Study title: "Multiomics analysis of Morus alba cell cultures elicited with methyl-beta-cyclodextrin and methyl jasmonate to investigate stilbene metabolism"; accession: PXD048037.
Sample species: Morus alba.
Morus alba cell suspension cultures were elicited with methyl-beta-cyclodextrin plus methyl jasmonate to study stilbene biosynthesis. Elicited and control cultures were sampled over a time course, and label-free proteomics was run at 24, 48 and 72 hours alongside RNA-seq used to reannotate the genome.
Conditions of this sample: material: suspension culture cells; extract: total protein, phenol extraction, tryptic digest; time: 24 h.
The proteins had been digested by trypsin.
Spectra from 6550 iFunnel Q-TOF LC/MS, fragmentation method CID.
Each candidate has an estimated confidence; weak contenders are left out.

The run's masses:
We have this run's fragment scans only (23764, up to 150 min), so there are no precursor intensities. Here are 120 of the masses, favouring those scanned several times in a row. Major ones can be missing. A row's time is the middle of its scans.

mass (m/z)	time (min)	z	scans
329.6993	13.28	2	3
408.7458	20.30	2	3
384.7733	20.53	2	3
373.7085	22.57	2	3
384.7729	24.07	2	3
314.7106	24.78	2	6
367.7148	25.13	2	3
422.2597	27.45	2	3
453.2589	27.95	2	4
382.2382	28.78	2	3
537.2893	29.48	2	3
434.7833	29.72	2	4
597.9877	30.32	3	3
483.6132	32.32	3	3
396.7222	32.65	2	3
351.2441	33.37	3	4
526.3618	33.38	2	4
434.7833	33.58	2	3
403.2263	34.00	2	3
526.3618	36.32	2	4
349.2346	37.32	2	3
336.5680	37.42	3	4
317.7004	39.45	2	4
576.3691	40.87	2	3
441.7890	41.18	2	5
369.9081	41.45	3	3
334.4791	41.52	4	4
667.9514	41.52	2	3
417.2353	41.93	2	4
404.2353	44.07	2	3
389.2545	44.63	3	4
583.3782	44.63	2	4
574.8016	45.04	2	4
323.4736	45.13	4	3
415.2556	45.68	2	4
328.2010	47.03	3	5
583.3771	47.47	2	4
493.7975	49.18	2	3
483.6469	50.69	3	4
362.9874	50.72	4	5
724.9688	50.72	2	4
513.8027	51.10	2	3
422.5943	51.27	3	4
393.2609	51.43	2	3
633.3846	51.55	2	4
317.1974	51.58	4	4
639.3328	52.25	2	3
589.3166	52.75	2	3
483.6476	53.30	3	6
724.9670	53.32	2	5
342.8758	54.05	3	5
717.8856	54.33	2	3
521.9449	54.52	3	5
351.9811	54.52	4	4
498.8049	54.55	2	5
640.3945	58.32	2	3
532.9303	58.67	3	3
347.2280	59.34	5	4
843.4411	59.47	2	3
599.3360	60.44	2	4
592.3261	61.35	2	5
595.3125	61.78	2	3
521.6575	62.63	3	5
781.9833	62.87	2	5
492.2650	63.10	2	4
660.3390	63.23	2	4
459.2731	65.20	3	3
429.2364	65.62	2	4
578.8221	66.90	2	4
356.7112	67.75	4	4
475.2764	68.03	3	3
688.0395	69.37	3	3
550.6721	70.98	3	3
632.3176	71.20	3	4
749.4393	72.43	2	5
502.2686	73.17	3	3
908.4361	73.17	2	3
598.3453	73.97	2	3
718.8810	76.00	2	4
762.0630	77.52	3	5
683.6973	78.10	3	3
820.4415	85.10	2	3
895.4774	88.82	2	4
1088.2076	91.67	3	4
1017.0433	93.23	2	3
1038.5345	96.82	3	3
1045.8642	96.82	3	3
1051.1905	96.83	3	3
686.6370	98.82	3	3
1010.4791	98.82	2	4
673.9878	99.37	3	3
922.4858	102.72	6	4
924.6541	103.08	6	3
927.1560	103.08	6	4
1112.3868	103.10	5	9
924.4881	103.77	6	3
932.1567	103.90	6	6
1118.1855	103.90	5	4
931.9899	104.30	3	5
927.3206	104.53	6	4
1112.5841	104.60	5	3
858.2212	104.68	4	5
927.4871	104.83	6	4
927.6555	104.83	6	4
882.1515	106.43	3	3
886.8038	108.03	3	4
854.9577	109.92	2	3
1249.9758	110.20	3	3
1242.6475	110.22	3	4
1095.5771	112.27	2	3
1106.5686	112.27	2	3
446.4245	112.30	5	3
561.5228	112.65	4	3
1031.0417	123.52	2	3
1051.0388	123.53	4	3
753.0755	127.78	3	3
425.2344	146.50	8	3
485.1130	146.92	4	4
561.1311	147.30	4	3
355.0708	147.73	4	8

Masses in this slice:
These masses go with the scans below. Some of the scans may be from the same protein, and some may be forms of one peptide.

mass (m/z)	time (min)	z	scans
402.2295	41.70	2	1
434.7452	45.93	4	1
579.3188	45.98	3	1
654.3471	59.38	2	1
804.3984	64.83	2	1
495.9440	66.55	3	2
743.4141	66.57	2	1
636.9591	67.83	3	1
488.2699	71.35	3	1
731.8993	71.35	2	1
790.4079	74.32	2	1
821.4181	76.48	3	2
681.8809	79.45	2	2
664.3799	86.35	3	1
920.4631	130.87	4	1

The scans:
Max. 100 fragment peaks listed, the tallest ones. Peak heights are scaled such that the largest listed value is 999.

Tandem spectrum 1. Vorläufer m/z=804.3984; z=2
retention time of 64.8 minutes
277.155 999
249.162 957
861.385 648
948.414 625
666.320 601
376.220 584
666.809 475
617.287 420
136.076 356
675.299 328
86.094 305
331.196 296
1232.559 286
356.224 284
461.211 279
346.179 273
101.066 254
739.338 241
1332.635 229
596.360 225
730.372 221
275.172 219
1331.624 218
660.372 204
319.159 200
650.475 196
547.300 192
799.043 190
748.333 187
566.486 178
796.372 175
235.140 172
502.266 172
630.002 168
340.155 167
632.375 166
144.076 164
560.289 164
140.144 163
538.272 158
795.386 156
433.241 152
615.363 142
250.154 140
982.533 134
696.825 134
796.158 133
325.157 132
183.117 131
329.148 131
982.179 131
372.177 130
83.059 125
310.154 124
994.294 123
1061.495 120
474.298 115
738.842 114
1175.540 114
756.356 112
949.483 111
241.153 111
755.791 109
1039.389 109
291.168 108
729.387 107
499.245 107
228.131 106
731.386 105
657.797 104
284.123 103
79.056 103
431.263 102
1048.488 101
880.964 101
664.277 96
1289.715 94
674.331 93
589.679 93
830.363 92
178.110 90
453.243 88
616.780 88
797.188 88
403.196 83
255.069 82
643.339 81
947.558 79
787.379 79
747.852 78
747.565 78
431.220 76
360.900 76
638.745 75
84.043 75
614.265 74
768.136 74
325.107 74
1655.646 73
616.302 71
Ranking:
1. IYVGNLSWDVDNGR | confident
Marked peaks: 346.179 is y3+ +NGR, 461.211 is y4+ +D, 560.289 is y5+ +V, 675.299 is y6+ +D, 861.385 is y7+ +W, 948.414 is y8+ +S, 1061.495 is y9+ +L, 1175.540 is y10+ +N, 1232.559 is y11+ +G, 616.780 is y11++, 1331.624 is y12+ +V, 666.320 is y12++, 747.852 is y13++ +Y, 277.155 is b2+ +IY, 376.220 is b3+ +V, 433.241 is b4+ +G, 660.372 is b6+ +NL, 657.797 is y12-NH3++, 738.842 is y13-H2O++, 739.338 is y13-NH3++, 643.339 is b6-NH3+, 729.387 is b7-H2O+, 730.372 is b7-NH3+, 249.162 is a2+, 632.375 is a6+, 795.386 is precursor-H2O++, 86.094 is immonium L/I, 136.076 is immonium Y, 1332.635 is y12+ isotope

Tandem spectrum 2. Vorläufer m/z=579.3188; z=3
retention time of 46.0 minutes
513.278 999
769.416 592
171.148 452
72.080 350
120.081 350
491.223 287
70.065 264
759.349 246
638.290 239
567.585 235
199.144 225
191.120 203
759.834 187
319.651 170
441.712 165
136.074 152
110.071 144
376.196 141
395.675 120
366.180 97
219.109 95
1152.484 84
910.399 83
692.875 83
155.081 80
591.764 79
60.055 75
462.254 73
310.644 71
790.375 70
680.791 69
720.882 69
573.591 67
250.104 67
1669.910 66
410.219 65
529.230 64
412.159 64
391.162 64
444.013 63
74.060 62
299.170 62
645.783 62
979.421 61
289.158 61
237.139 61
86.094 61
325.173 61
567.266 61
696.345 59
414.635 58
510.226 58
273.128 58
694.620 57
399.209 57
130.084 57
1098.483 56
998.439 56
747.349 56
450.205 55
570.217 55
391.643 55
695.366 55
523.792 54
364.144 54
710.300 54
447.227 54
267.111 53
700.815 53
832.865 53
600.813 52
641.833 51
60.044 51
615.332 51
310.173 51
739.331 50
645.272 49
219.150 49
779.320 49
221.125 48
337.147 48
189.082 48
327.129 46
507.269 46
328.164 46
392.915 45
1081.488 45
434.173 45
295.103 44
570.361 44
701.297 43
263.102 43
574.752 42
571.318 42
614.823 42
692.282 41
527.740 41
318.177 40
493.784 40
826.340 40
Ranking:
1. VVPGPGDKPMIVVHYK | probable
Marked peaks: 74.060 is y1++ +K, 310.173 is y2+ +Y, 447.227 is y3+ +H, 493.784 is y8++, 615.332 is y10++ +DK, 720.882 is y13++ +GPG, 769.416 is y14++ +P, 513.278 is y14+++, 199.144 is b2+ +VV, 130.084 is y1-NH3+, 171.148 is a2+, 327.129 is int(GPGD), 70.065 is immonium P, 72.080 is immonium V, 86.094 is immonium L/I, 110.071 is immonium H, 136.074 is immonium Y

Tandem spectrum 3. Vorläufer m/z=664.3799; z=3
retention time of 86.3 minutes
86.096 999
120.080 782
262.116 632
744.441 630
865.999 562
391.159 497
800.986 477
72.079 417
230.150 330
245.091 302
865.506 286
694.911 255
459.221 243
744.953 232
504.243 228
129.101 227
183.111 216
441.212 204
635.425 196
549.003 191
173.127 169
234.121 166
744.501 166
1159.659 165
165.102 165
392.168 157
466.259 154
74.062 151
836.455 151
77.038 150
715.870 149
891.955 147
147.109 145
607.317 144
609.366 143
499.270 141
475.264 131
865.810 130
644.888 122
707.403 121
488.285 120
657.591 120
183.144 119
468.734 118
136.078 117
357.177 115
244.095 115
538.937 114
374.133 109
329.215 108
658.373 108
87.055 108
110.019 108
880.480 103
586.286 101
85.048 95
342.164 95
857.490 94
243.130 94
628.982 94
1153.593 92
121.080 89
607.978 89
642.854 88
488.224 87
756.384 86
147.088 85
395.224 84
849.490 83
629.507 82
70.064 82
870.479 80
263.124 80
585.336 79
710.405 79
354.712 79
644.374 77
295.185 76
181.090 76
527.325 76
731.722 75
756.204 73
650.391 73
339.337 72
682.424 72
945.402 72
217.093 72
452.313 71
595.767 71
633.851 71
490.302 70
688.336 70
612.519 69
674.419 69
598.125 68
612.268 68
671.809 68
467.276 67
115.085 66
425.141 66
Ranking:
1. FNEIVTKPLLEGALATFK | confident
Marked peaks: 395.224 is y3+ +TFK, 466.259 is y4+ +A, 650.391 is y6+ +AL, 707.403 is y7+ +G, 836.455 is y8+ +E, 475.264 is y9++ +L, 1159.659 is y11+ +PL, 644.374 is y12++ +K, 694.911 is y13++ +T, 744.441 is y14++ +V, 800.986 is y15++ +I, 865.506 is y16++ +E, 262.116 is b2+ +FN, 391.159 is b3+ +E, 504.243 is b4+ +I, 642.854 is b11++, 849.490 is b16++, 129.101 is y1-H2O+, 245.091 is b2-NH3+, 374.133 is b3-NH3+, 586.286 is b5-NH3+, 633.851 is b11-H2O++, 234.121 is a2+, 658.373 is precursor-H2O+++, 230.150 is int(TK), 329.215 is int(VTK), 357.177 is int(NEI), 70.064 is immonium P, 72.079 is immonium V, 86.096 is immonium L/I, 87.055 is immonium N, 120.080 is immonium F

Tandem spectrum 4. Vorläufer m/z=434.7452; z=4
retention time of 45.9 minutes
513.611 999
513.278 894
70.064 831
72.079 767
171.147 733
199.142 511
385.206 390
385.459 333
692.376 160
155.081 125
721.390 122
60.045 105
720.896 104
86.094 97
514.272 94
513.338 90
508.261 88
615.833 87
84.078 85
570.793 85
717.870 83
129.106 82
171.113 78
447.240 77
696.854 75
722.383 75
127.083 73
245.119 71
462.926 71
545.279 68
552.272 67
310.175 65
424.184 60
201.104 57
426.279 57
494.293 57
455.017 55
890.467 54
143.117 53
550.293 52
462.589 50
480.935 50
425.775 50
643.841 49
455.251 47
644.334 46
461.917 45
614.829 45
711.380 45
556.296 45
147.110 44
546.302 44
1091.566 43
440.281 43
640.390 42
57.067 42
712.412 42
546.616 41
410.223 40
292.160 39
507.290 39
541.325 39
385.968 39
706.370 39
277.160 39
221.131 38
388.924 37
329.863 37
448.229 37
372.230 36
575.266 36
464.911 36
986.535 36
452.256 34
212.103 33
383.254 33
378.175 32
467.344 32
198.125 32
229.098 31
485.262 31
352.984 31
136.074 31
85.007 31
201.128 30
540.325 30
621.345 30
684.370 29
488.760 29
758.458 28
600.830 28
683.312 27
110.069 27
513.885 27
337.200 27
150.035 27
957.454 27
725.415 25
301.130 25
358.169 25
Same neutral mass as scan 2, at another charge and at about the same time. The peaks in common include that scan's b2+, y2+, y13++ and y14+++.
Ranking:
1. VVPGPGDKPMIVVHYK | confident
Marked peaks: 147.110 is y1+ +K, 310.175 is y2+ +Y, 447.240 is y3+ +H, 546.302 is y4+ +V, 758.458 is y6+ +IV, 986.535 is y8+ +PM, 643.841 is y11++ +GDK, 692.376 is y12++ +P, 461.917 is y12+++, 720.896 is y13++ +G, 480.935 is y13+++, 513.278 is y14+++ +P, 385.206 is y14++++, 199.142 is b2+ +VV, 507.290 is b6+, 485.262 is y8-NH3++, 171.147 is a2+, 155.081 is int(PG), 201.104 is int(PM-CO), 212.103 is int(GPG), 229.098 is int(PM), 301.130 is int(HY), 424.184 is int(PGPGD), 552.272 is int(PGPGDK), 70.064 is immonium P, 72.079 is immonium V, 86.094 is immonium L/I, 110.069 is immonium H, 136.074 is immonium Y, 385.459 is y14++++ isotope, 513.611 is y14+++ isotope

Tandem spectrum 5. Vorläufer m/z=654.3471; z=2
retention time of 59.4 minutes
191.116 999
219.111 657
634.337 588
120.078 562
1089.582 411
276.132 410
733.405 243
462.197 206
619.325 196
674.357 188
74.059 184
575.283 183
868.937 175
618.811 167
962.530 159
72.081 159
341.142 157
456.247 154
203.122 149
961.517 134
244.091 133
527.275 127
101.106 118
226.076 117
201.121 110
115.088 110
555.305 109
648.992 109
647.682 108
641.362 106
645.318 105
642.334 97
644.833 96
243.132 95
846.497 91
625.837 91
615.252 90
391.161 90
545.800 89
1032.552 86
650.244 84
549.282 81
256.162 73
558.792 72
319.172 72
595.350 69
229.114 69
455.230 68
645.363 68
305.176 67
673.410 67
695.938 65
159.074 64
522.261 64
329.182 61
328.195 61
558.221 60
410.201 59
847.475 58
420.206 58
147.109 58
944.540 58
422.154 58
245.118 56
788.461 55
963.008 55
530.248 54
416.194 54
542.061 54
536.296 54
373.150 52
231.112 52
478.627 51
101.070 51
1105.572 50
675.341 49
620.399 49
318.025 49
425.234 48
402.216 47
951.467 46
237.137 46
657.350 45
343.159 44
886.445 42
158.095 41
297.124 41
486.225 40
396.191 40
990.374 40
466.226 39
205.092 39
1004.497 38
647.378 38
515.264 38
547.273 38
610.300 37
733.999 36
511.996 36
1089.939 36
Ranking:
1. AFGADLVLTDSAK | confident
Marked peaks: 147.109 is y1+ +K, 305.176 is y3+ +SA, 420.206 is y4+ +D, 634.337 is y6+ +LT, 733.405 is y7+ +V, 846.497 is y8+ +L, 961.517 is y9+ +D, 1032.552 is y10+ +A, 1089.582 is y11+ +G, 219.111 is b2+ +AF, 276.132 is b3+ +G, 462.197 is b5+ +AD, 575.283 is b6+ +L, 201.121 is y2-NH3+, 191.116 is a2+, 159.074 is int(SA), 244.091 is int(GAD), 391.161 is int(FGAD), 72.081 is immonium V, 74.059 is immonium T, 101.106 is immonium K, 120.078 is immonium F

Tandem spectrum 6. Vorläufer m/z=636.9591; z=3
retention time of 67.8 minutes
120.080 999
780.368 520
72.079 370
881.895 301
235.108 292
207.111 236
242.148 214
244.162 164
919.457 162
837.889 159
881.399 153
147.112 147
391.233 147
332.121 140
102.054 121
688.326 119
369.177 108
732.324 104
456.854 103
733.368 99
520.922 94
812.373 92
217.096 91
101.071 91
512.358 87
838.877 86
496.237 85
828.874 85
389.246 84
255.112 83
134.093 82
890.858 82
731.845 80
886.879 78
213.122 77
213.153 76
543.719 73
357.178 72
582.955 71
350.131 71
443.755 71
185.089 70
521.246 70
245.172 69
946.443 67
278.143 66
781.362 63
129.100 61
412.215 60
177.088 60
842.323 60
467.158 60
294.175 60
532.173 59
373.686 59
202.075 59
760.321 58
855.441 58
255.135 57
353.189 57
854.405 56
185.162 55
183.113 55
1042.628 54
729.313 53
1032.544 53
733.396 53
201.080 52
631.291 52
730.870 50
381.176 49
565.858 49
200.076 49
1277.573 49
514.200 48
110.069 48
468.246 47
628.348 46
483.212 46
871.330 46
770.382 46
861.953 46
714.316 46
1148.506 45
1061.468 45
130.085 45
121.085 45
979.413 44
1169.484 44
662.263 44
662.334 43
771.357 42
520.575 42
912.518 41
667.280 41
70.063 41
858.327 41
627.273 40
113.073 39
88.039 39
Ranking:
1. FSDPSVQSDMTHWPFK | confident
Marked peaks: 147.112 is y1+ +K, 391.233 is y3+ +PF, 946.443 is y7+, 1061.468 is y8+ +D, 1148.506 is y9+ +S, 688.326 is y11++ +VQ, 731.845 is y12++ +S, 780.368 is y13++ +P, 837.889 is y14++ +D, 881.399 is y15++ +S, 235.108 is b2+ +FS, 350.131 is b3+ +D, 881.895 is b15++, 130.085 is y1-NH3+, 771.357 is y13-H2O++, 828.874 is y14-H2O++, 217.096 is b2-H2O+, 332.121 is b3-H2O+, 207.111 is a2+, 631.291 is precursor-NH3+++, 70.063 is immonium P, 72.079 is immonium V, 88.039 is immonium D, 101.071 is immonium Q, 110.069 is immonium H, 120.080 is immonium F, 121.085 is immonium F isotope

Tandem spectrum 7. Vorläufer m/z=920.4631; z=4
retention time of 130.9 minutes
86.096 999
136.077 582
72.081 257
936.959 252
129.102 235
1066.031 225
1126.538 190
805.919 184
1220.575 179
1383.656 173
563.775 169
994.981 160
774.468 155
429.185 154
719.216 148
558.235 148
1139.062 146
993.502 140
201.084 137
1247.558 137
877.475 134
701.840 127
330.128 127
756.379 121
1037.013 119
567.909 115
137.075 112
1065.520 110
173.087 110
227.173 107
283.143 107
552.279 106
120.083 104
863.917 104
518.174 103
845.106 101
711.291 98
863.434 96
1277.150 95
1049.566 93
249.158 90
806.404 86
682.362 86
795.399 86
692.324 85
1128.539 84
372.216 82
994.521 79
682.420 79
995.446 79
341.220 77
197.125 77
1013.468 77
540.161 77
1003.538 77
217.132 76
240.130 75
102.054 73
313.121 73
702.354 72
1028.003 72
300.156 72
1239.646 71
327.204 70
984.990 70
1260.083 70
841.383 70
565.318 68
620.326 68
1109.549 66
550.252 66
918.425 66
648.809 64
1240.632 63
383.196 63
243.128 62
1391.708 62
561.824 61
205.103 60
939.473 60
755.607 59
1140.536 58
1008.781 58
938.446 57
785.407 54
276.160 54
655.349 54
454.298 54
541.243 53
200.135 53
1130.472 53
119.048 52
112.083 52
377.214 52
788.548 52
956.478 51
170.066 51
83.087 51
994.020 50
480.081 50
Ranking:
1. EAEVEDLLNLLYFGSLFDVKPQSDFTSTMLTR | confident
Marked peaks: 956.478 is y8+, 1383.656 is y12+, 692.324 is y12++, 756.379 is y13++ +K, 805.919 is y14++ +V, 863.434 is y15++ +D, 936.959 is y16++ +F, 993.502 is y17++ +L, 1037.013 is y18++ +S, 1065.520 is y19++ +G, 1139.062 is y20++ +F, 1220.575 is y21++ +Y, 1277.150 is y22++ +L, 201.084 is b2+ +EA, 330.128 is b3+ +E, 558.235 is b5+ +VE, 1013.468 is b9+, 1239.646 is b11+ +LL, 939.473 is y8-NH3+, 1140.536 is y10-H2O+, 984.990 is y17-NH3++, 1028.003 is y18-H2O++, 1109.549 is b10-NH3+, 102.054 is a1+, 227.173 is int(LL), 300.156 is int(AEV), 341.220 is int(LLN), 454.298 is int(LLNL), 72.081 is immonium V, 86.096 is immonium L/I, 120.083 is immonium F, 136.077 is immonium Y, 1066.031 is y19++ isotope

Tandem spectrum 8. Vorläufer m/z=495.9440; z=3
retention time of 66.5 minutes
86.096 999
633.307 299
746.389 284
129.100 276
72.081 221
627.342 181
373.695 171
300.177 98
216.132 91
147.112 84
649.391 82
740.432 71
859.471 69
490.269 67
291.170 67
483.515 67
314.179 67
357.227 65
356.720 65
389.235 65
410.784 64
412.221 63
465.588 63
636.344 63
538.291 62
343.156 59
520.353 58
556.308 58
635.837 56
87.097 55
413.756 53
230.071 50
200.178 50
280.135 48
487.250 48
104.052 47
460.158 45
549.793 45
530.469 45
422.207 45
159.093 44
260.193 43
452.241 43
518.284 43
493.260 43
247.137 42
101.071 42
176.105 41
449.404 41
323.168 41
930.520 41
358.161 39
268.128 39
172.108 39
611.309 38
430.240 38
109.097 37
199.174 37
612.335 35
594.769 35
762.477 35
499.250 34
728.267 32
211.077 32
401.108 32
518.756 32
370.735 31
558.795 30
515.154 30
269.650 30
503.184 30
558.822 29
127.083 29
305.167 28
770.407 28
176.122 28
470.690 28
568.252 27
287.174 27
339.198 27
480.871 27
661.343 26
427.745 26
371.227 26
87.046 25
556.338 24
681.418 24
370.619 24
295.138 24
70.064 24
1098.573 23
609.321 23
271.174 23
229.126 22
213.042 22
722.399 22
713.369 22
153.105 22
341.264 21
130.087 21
Ranking:
1. SKPGVSALIDELEK | confident
Marked peaks: 147.112 is y1+ +K, 389.235 is y3+ +LE, 518.284 is y4+ +E, 633.307 is y5+ +D, 746.389 is y6+ +I, 373.695 is y6++, 859.471 is y7+ +L, 430.240 is y7++, 930.520 is y8+ +A, 558.822 is y10++ +VS, 635.837 is y12++ +PG, 216.132 is b2+ +SK, 556.308 is b6+, 627.342 is b7+ +A, 314.179 is b7++, 740.432 is b8+ +L, 129.100 is y1-H2O+, 130.087 is y1-NH3+, 371.227 is y3-H2O+, 538.291 is b6-H2O+, 269.650 is b6-H2O++, 305.167 is b7-H2O++, 661.343 is b13-H2O++, 490.269 is precursor-NH3+++, 358.161 is int(IDE), 70.064 is immonium P, 72.081 is immonium V, 86.096 is immonium L/I, 636.344 is y12++ isotope

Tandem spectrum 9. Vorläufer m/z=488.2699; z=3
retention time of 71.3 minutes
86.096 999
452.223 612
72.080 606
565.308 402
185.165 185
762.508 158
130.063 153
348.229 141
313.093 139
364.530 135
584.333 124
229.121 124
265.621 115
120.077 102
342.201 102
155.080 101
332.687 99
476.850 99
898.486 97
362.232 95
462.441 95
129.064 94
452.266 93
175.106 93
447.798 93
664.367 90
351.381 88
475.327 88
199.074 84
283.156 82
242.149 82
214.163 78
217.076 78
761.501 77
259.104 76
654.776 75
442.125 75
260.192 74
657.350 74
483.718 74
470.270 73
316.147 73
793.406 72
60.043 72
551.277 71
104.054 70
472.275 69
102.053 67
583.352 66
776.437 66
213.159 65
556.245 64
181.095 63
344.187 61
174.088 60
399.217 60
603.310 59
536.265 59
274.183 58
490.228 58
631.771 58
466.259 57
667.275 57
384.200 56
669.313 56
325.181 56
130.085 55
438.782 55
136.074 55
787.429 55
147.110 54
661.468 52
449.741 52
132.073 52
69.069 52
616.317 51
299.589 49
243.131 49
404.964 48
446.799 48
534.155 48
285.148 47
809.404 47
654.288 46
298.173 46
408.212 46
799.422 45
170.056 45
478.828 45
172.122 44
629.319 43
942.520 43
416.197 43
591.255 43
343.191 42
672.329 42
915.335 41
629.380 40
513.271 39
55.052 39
Ranking:
1. AGIVEISEVIYNR | confident
Marked peaks: 452.223 is y3+ +YNR, 565.308 is y4+ +I, 283.156 is y4++, 664.367 is y5+ +V, 332.687 is y5++, 793.406 is y6+ +E, 129.064 is b2+ +AG, 242.149 is b3+ +I, 583.352 is b6+ +VEI, 799.422 is b8+ +SE, 898.486 is b9+ +V, 316.147 is int(SEV), 342.201 is int(IVE), 60.043 is immonium S, 72.080 is immonium V, 86.096 is immonium L/I, 102.053 is immonium E, 136.074 is immonium Y

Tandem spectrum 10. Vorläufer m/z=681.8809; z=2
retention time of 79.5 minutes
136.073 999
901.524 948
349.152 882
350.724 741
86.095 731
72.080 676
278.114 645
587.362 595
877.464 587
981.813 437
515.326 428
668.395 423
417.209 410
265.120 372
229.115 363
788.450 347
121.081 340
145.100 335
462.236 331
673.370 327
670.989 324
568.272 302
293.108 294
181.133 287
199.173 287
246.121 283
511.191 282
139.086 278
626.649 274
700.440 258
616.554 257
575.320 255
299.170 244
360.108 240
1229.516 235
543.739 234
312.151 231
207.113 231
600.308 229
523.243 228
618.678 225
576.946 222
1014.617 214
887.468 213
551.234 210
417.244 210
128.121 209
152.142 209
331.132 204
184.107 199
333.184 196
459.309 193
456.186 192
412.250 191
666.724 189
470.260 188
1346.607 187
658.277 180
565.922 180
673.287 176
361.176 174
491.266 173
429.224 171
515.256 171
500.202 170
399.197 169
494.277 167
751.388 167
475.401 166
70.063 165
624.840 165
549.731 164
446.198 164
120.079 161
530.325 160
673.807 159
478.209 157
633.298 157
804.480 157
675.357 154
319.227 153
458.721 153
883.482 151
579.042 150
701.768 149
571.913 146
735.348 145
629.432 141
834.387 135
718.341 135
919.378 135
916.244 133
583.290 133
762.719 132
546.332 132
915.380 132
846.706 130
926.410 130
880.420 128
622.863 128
Ranking:
1. YNAILC[+57.0215]IGAVIR | confident
Marked peaks: 515.326 is y5+, 788.450 is y7+ +C[+57.0215]I, 901.524 is y8+ +L, 1014.617 is y9+ +I, 278.114 is b2+ +YN, 349.152 is b3+ +A, 462.236 is b4+ +I, 575.320 is b5+ +L, 735.348 is b6+ +C[+57.0215], 673.370 is precursor-NH3++, 299.170 is int(NAI), 72.080 is immonium V, 86.095 is immonium L/I, 136.073 is immonium Y

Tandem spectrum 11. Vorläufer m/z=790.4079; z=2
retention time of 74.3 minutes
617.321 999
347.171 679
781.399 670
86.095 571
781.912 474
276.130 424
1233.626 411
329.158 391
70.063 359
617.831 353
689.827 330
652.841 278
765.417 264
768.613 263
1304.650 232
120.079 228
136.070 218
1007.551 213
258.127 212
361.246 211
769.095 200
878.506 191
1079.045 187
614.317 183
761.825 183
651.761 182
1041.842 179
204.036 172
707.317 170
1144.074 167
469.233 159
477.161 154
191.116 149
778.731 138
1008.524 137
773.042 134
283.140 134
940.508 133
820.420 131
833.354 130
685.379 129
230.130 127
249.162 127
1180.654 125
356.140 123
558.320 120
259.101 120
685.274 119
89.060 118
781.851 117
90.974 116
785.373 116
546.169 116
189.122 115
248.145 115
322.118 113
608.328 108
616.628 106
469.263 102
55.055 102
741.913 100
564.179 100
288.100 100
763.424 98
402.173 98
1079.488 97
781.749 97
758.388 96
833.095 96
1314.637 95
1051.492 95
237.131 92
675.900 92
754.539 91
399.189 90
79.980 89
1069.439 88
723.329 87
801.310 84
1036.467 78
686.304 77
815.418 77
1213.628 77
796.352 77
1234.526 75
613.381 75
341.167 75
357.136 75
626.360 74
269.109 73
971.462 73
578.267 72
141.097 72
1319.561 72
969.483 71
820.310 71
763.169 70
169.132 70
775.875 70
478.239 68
Ranking:
1. QFAPEEISSMVLTK | probable
Marked peaks: 361.246 is y3+ +LTK, 765.417 is y7+, 878.506 is y8+ +I, 1007.551 is y9+ +E, 1233.626 is y11+ +PE, 617.321 is y11++, 652.841 is y12++ +A, 276.130 is b2+ +QF, 347.171 is b3+ +A, 608.328 is y11-H2O++, 258.127 is b2-H2O+, 329.158 is b3-H2O+, 685.274 is b6-NH3+, 971.462 is b9-H2O+, 1314.637 is b12-H2O+, 781.399 is precursor-H2O++, 469.233 is int(PEEI), 70.063 is immonium P, 86.095 is immonium L/I, 120.079 is immonium F

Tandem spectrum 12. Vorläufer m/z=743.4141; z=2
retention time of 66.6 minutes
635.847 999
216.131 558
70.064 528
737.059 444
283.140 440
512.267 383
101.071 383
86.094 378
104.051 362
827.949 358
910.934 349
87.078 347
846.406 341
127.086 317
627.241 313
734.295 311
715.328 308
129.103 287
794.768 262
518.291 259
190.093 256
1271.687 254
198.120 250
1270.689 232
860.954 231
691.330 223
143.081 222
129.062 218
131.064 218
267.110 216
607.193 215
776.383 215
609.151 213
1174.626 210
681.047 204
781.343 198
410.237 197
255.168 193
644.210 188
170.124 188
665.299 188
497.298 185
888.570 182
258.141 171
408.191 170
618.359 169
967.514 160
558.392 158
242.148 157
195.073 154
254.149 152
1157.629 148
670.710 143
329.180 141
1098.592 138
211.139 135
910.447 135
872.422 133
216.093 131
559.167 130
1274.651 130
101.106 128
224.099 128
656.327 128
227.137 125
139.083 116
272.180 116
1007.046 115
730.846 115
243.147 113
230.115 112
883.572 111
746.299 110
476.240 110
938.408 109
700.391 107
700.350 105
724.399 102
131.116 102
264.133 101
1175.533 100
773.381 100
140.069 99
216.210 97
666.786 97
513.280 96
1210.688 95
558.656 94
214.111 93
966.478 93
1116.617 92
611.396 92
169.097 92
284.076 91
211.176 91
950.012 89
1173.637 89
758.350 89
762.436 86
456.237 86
Ranking:
1. SKPGVSALIDELEK | probable
Marked peaks: 1116.617 is y10+, 1173.637 is y11+ +G, 1270.689 is y12+ +P, 635.847 is y12++, 216.131 is b2+ +SK, 129.103 is y1-H2O+, 1098.592 is y10-H2O+, 70.064 is immonium P, 86.094 is immonium L/I, 101.106 is immonium K, 1271.687 is y12+ isotope

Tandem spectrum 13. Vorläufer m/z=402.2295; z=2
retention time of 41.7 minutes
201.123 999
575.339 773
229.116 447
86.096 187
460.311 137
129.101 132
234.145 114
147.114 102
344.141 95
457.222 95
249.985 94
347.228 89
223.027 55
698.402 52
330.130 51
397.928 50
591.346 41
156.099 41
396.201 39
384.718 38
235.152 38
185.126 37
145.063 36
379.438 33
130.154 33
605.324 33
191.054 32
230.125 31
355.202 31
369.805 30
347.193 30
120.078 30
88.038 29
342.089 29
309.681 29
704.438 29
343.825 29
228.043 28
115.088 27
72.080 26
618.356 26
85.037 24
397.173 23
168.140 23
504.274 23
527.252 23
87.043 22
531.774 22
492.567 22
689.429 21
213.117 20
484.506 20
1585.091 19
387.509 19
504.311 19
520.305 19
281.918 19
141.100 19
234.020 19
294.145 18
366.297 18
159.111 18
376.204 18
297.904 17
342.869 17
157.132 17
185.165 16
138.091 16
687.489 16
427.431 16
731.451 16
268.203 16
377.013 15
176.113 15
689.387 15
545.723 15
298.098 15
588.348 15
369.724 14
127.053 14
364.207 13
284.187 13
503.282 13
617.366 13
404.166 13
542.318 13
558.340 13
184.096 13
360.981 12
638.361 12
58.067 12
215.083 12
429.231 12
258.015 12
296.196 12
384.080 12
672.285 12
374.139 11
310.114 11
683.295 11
Ranking:
1. DLDLISK | probable
Marked peaks: 147.114 is y1+ +K, 234.145 is y2+ +S, 347.228 is y3+ +I, 460.311 is y4+ +L, 575.339 is y5+ +D, 229.116 is b2+ +DL, 344.141 is b3+ +D, 457.222 is b4+ +L, 129.101 is y1-H2O+, 88.038 is a1+, 201.123 is a2+, 429.231 is a4+, 86.096 is immonium L/I

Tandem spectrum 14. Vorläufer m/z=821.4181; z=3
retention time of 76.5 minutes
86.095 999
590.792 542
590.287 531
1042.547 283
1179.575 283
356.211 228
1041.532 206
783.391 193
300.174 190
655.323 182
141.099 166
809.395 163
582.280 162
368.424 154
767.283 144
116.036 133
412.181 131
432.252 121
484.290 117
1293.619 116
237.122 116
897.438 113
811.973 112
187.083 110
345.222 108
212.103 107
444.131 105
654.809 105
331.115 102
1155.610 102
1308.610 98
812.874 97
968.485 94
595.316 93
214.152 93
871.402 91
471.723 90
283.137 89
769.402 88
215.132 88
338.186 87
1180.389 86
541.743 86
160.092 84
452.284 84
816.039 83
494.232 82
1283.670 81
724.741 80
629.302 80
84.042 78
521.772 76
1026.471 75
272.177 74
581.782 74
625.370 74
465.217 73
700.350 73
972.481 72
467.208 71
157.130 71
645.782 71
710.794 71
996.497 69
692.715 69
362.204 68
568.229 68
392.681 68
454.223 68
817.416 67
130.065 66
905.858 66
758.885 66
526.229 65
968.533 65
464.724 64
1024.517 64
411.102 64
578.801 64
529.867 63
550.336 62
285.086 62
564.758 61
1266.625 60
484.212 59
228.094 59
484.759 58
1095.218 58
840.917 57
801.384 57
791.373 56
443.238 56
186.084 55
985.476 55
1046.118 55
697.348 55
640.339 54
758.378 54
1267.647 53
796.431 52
Ranking:
1. LWLANSDQLIEPNANSTYSGLR | confident
Marked peaks: 345.222 is y3+ +GLR, 432.252 is y4+ +S, 595.316 is y5+ +Y, 783.391 is y7+ +ST, 897.438 is y8+ +N, 968.485 is y9+ +A, 1179.575 is y11+ +PN, 590.287 is y11++, 1308.610 is y12+ +E, 654.809 is y12++, 300.174 is b2+ +LW, 484.290 is b4+ +LA, 1041.532 is b9+, 1283.670 is b11+ +IE, 581.782 is y11-NH3++, 758.885 is y14-H2O++, 1024.517 is b9-NH3+, 1266.625 is b11-NH3+, 272.177 is a2+, 283.137 is int(PNA), 412.181 is int(EPNA), 484.212 is int(PNANS), 86.095 is immonium L/I, 590.792 is y11++ isotope

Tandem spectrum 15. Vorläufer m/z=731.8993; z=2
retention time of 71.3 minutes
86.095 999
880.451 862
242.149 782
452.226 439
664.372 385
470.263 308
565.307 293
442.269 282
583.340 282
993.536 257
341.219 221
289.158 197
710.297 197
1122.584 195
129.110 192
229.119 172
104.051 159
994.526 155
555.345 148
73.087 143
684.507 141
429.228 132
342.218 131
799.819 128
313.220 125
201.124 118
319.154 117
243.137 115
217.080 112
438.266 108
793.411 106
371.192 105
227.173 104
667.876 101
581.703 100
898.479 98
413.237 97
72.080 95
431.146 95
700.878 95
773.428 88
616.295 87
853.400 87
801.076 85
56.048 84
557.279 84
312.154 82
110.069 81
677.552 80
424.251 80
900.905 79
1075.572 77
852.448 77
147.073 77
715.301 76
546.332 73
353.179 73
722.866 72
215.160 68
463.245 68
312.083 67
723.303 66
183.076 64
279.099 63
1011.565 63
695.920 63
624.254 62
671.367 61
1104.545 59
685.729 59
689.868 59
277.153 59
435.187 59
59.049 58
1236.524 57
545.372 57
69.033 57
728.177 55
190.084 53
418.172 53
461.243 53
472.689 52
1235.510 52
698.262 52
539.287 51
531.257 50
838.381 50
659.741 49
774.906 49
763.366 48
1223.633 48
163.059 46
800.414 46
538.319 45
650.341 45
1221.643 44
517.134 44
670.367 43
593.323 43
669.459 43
Same neutral mass as scan 9, at another charge and at about the same time. Shared peaks include that scan's b3+, b6+, b9+, y3+, y4+, y5+ and y6+.
Ranking:
1. AGIVEISEVIYNR | confident
Marked peaks: 289.158 is y2+ +NR, 452.226 is y3+ +Y, 565.307 is y4+ +I, 664.372 is y5+ +V, 793.411 is y6+ +E, 880.451 is y7+ +S, 993.536 is y8+ +I, 1122.584 is y9+ +E, 1221.643 is y10+ +V, 667.876 is y11++ +I, 242.149 is b3+ +AGI, 341.219 is b4+ +V, 470.263 is b5+ +E, 583.340 is b6+ +I, 670.367 is b7+ +S, 898.479 is b9+ +EV, 1011.565 is b10+ +I, 313.220 is a4+, 555.345 is a6+, 201.124 is int(IS), 217.080 is int(SE), 229.119 is int(VE), 277.153 is int(IY), 72.080 is immonium V, 86.095 is immonium L/I

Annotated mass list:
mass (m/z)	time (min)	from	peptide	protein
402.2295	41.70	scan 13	DLDLISK	Glycine-rich protein (W9R1K2)
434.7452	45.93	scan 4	VVPGPGDKPMIVVHYK	Heat shock cognate 70 kDa protein (W9R5S6)
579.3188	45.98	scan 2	VVPGPGDKPMIVVHYK	Heat shock cognate 70 kDa protein (W9R5S6)
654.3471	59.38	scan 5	AFGADLVLTDSAK	Cysteine synthase (W9RQQ6)
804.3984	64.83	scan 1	IYVGNLSWDVDNGR	31 kDa ribonucleoprotein (W9RV57)
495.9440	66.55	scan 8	SKPGVSALIDELEK	Glycine-rich protein (W9R1K2)
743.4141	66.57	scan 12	SKPGVSALIDELEK	Glycine-rich protein (W9R1K2)
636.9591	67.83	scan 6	FSDPSVQSDMTHWPFK	Heat shock cognate 70 kDa protein (W9R5S6)
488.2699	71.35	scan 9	AGIVEISEVIYNR	31 kDa ribonucleoprotein (W9RV57)
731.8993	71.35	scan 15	AGIVEISEVIYNR	31 kDa ribonucleoprotein (W9RV57)
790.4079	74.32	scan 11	QFAPEEISSMVLTK	Heat shock cognate 70 kDa protein (W9R5S6)
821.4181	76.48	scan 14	LWLANSDQLIEPNANSTYSGLR	Glycine-rich protein (W9R1K2)
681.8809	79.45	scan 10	YNAILC[+57.0215]IGAVIR	6,7-dimethyl-8-ribityllumazine synthase, chloroplastic (W9SAX0)
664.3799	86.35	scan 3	FNEIVTKPLLEGALATFK	6,7-dimethyl-8-ribityllumazine synthase, chloroplastic (W9SAX0)
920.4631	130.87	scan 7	EAEVEDLLNLLYFGSLFDVKPQSDFTSTMLTR	Glycine-rich protein (W9R1K2)

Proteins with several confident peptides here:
- Scans 1, 9 and 15: 2 peptides of 31 kDa ribonucleoprotein (L484_018949, W9RV57, Morus notabilis). These scans cover residues 164-176 and 237-250 of its 319 residues.
- Scans 2, 4, 6 and 11: 3 peptides of Heat shock cognate 70 kDa protein (L484_018080, W9R5S6, Morus notabilis). These scans cover residues 81-112 and 117-130 of its 650 residues.
- Scans 3 and 10: 2 peptides of 6,7-dimethyl-8-ribityllumazine synthase, chloroplastic (L484_013818, W9SAX0, Morus notabilis). These scans cover residues 508-525 and 558-569 of its 641 residues.
- Scans 7, 8, 12, 13 and 14: 4 peptides of Glycine-rich protein (L484_021067, W9R1K2, Morus notabilis). These scans cover residues 52-65, 113-144, 169-175 and 204-225 of its 458 residues.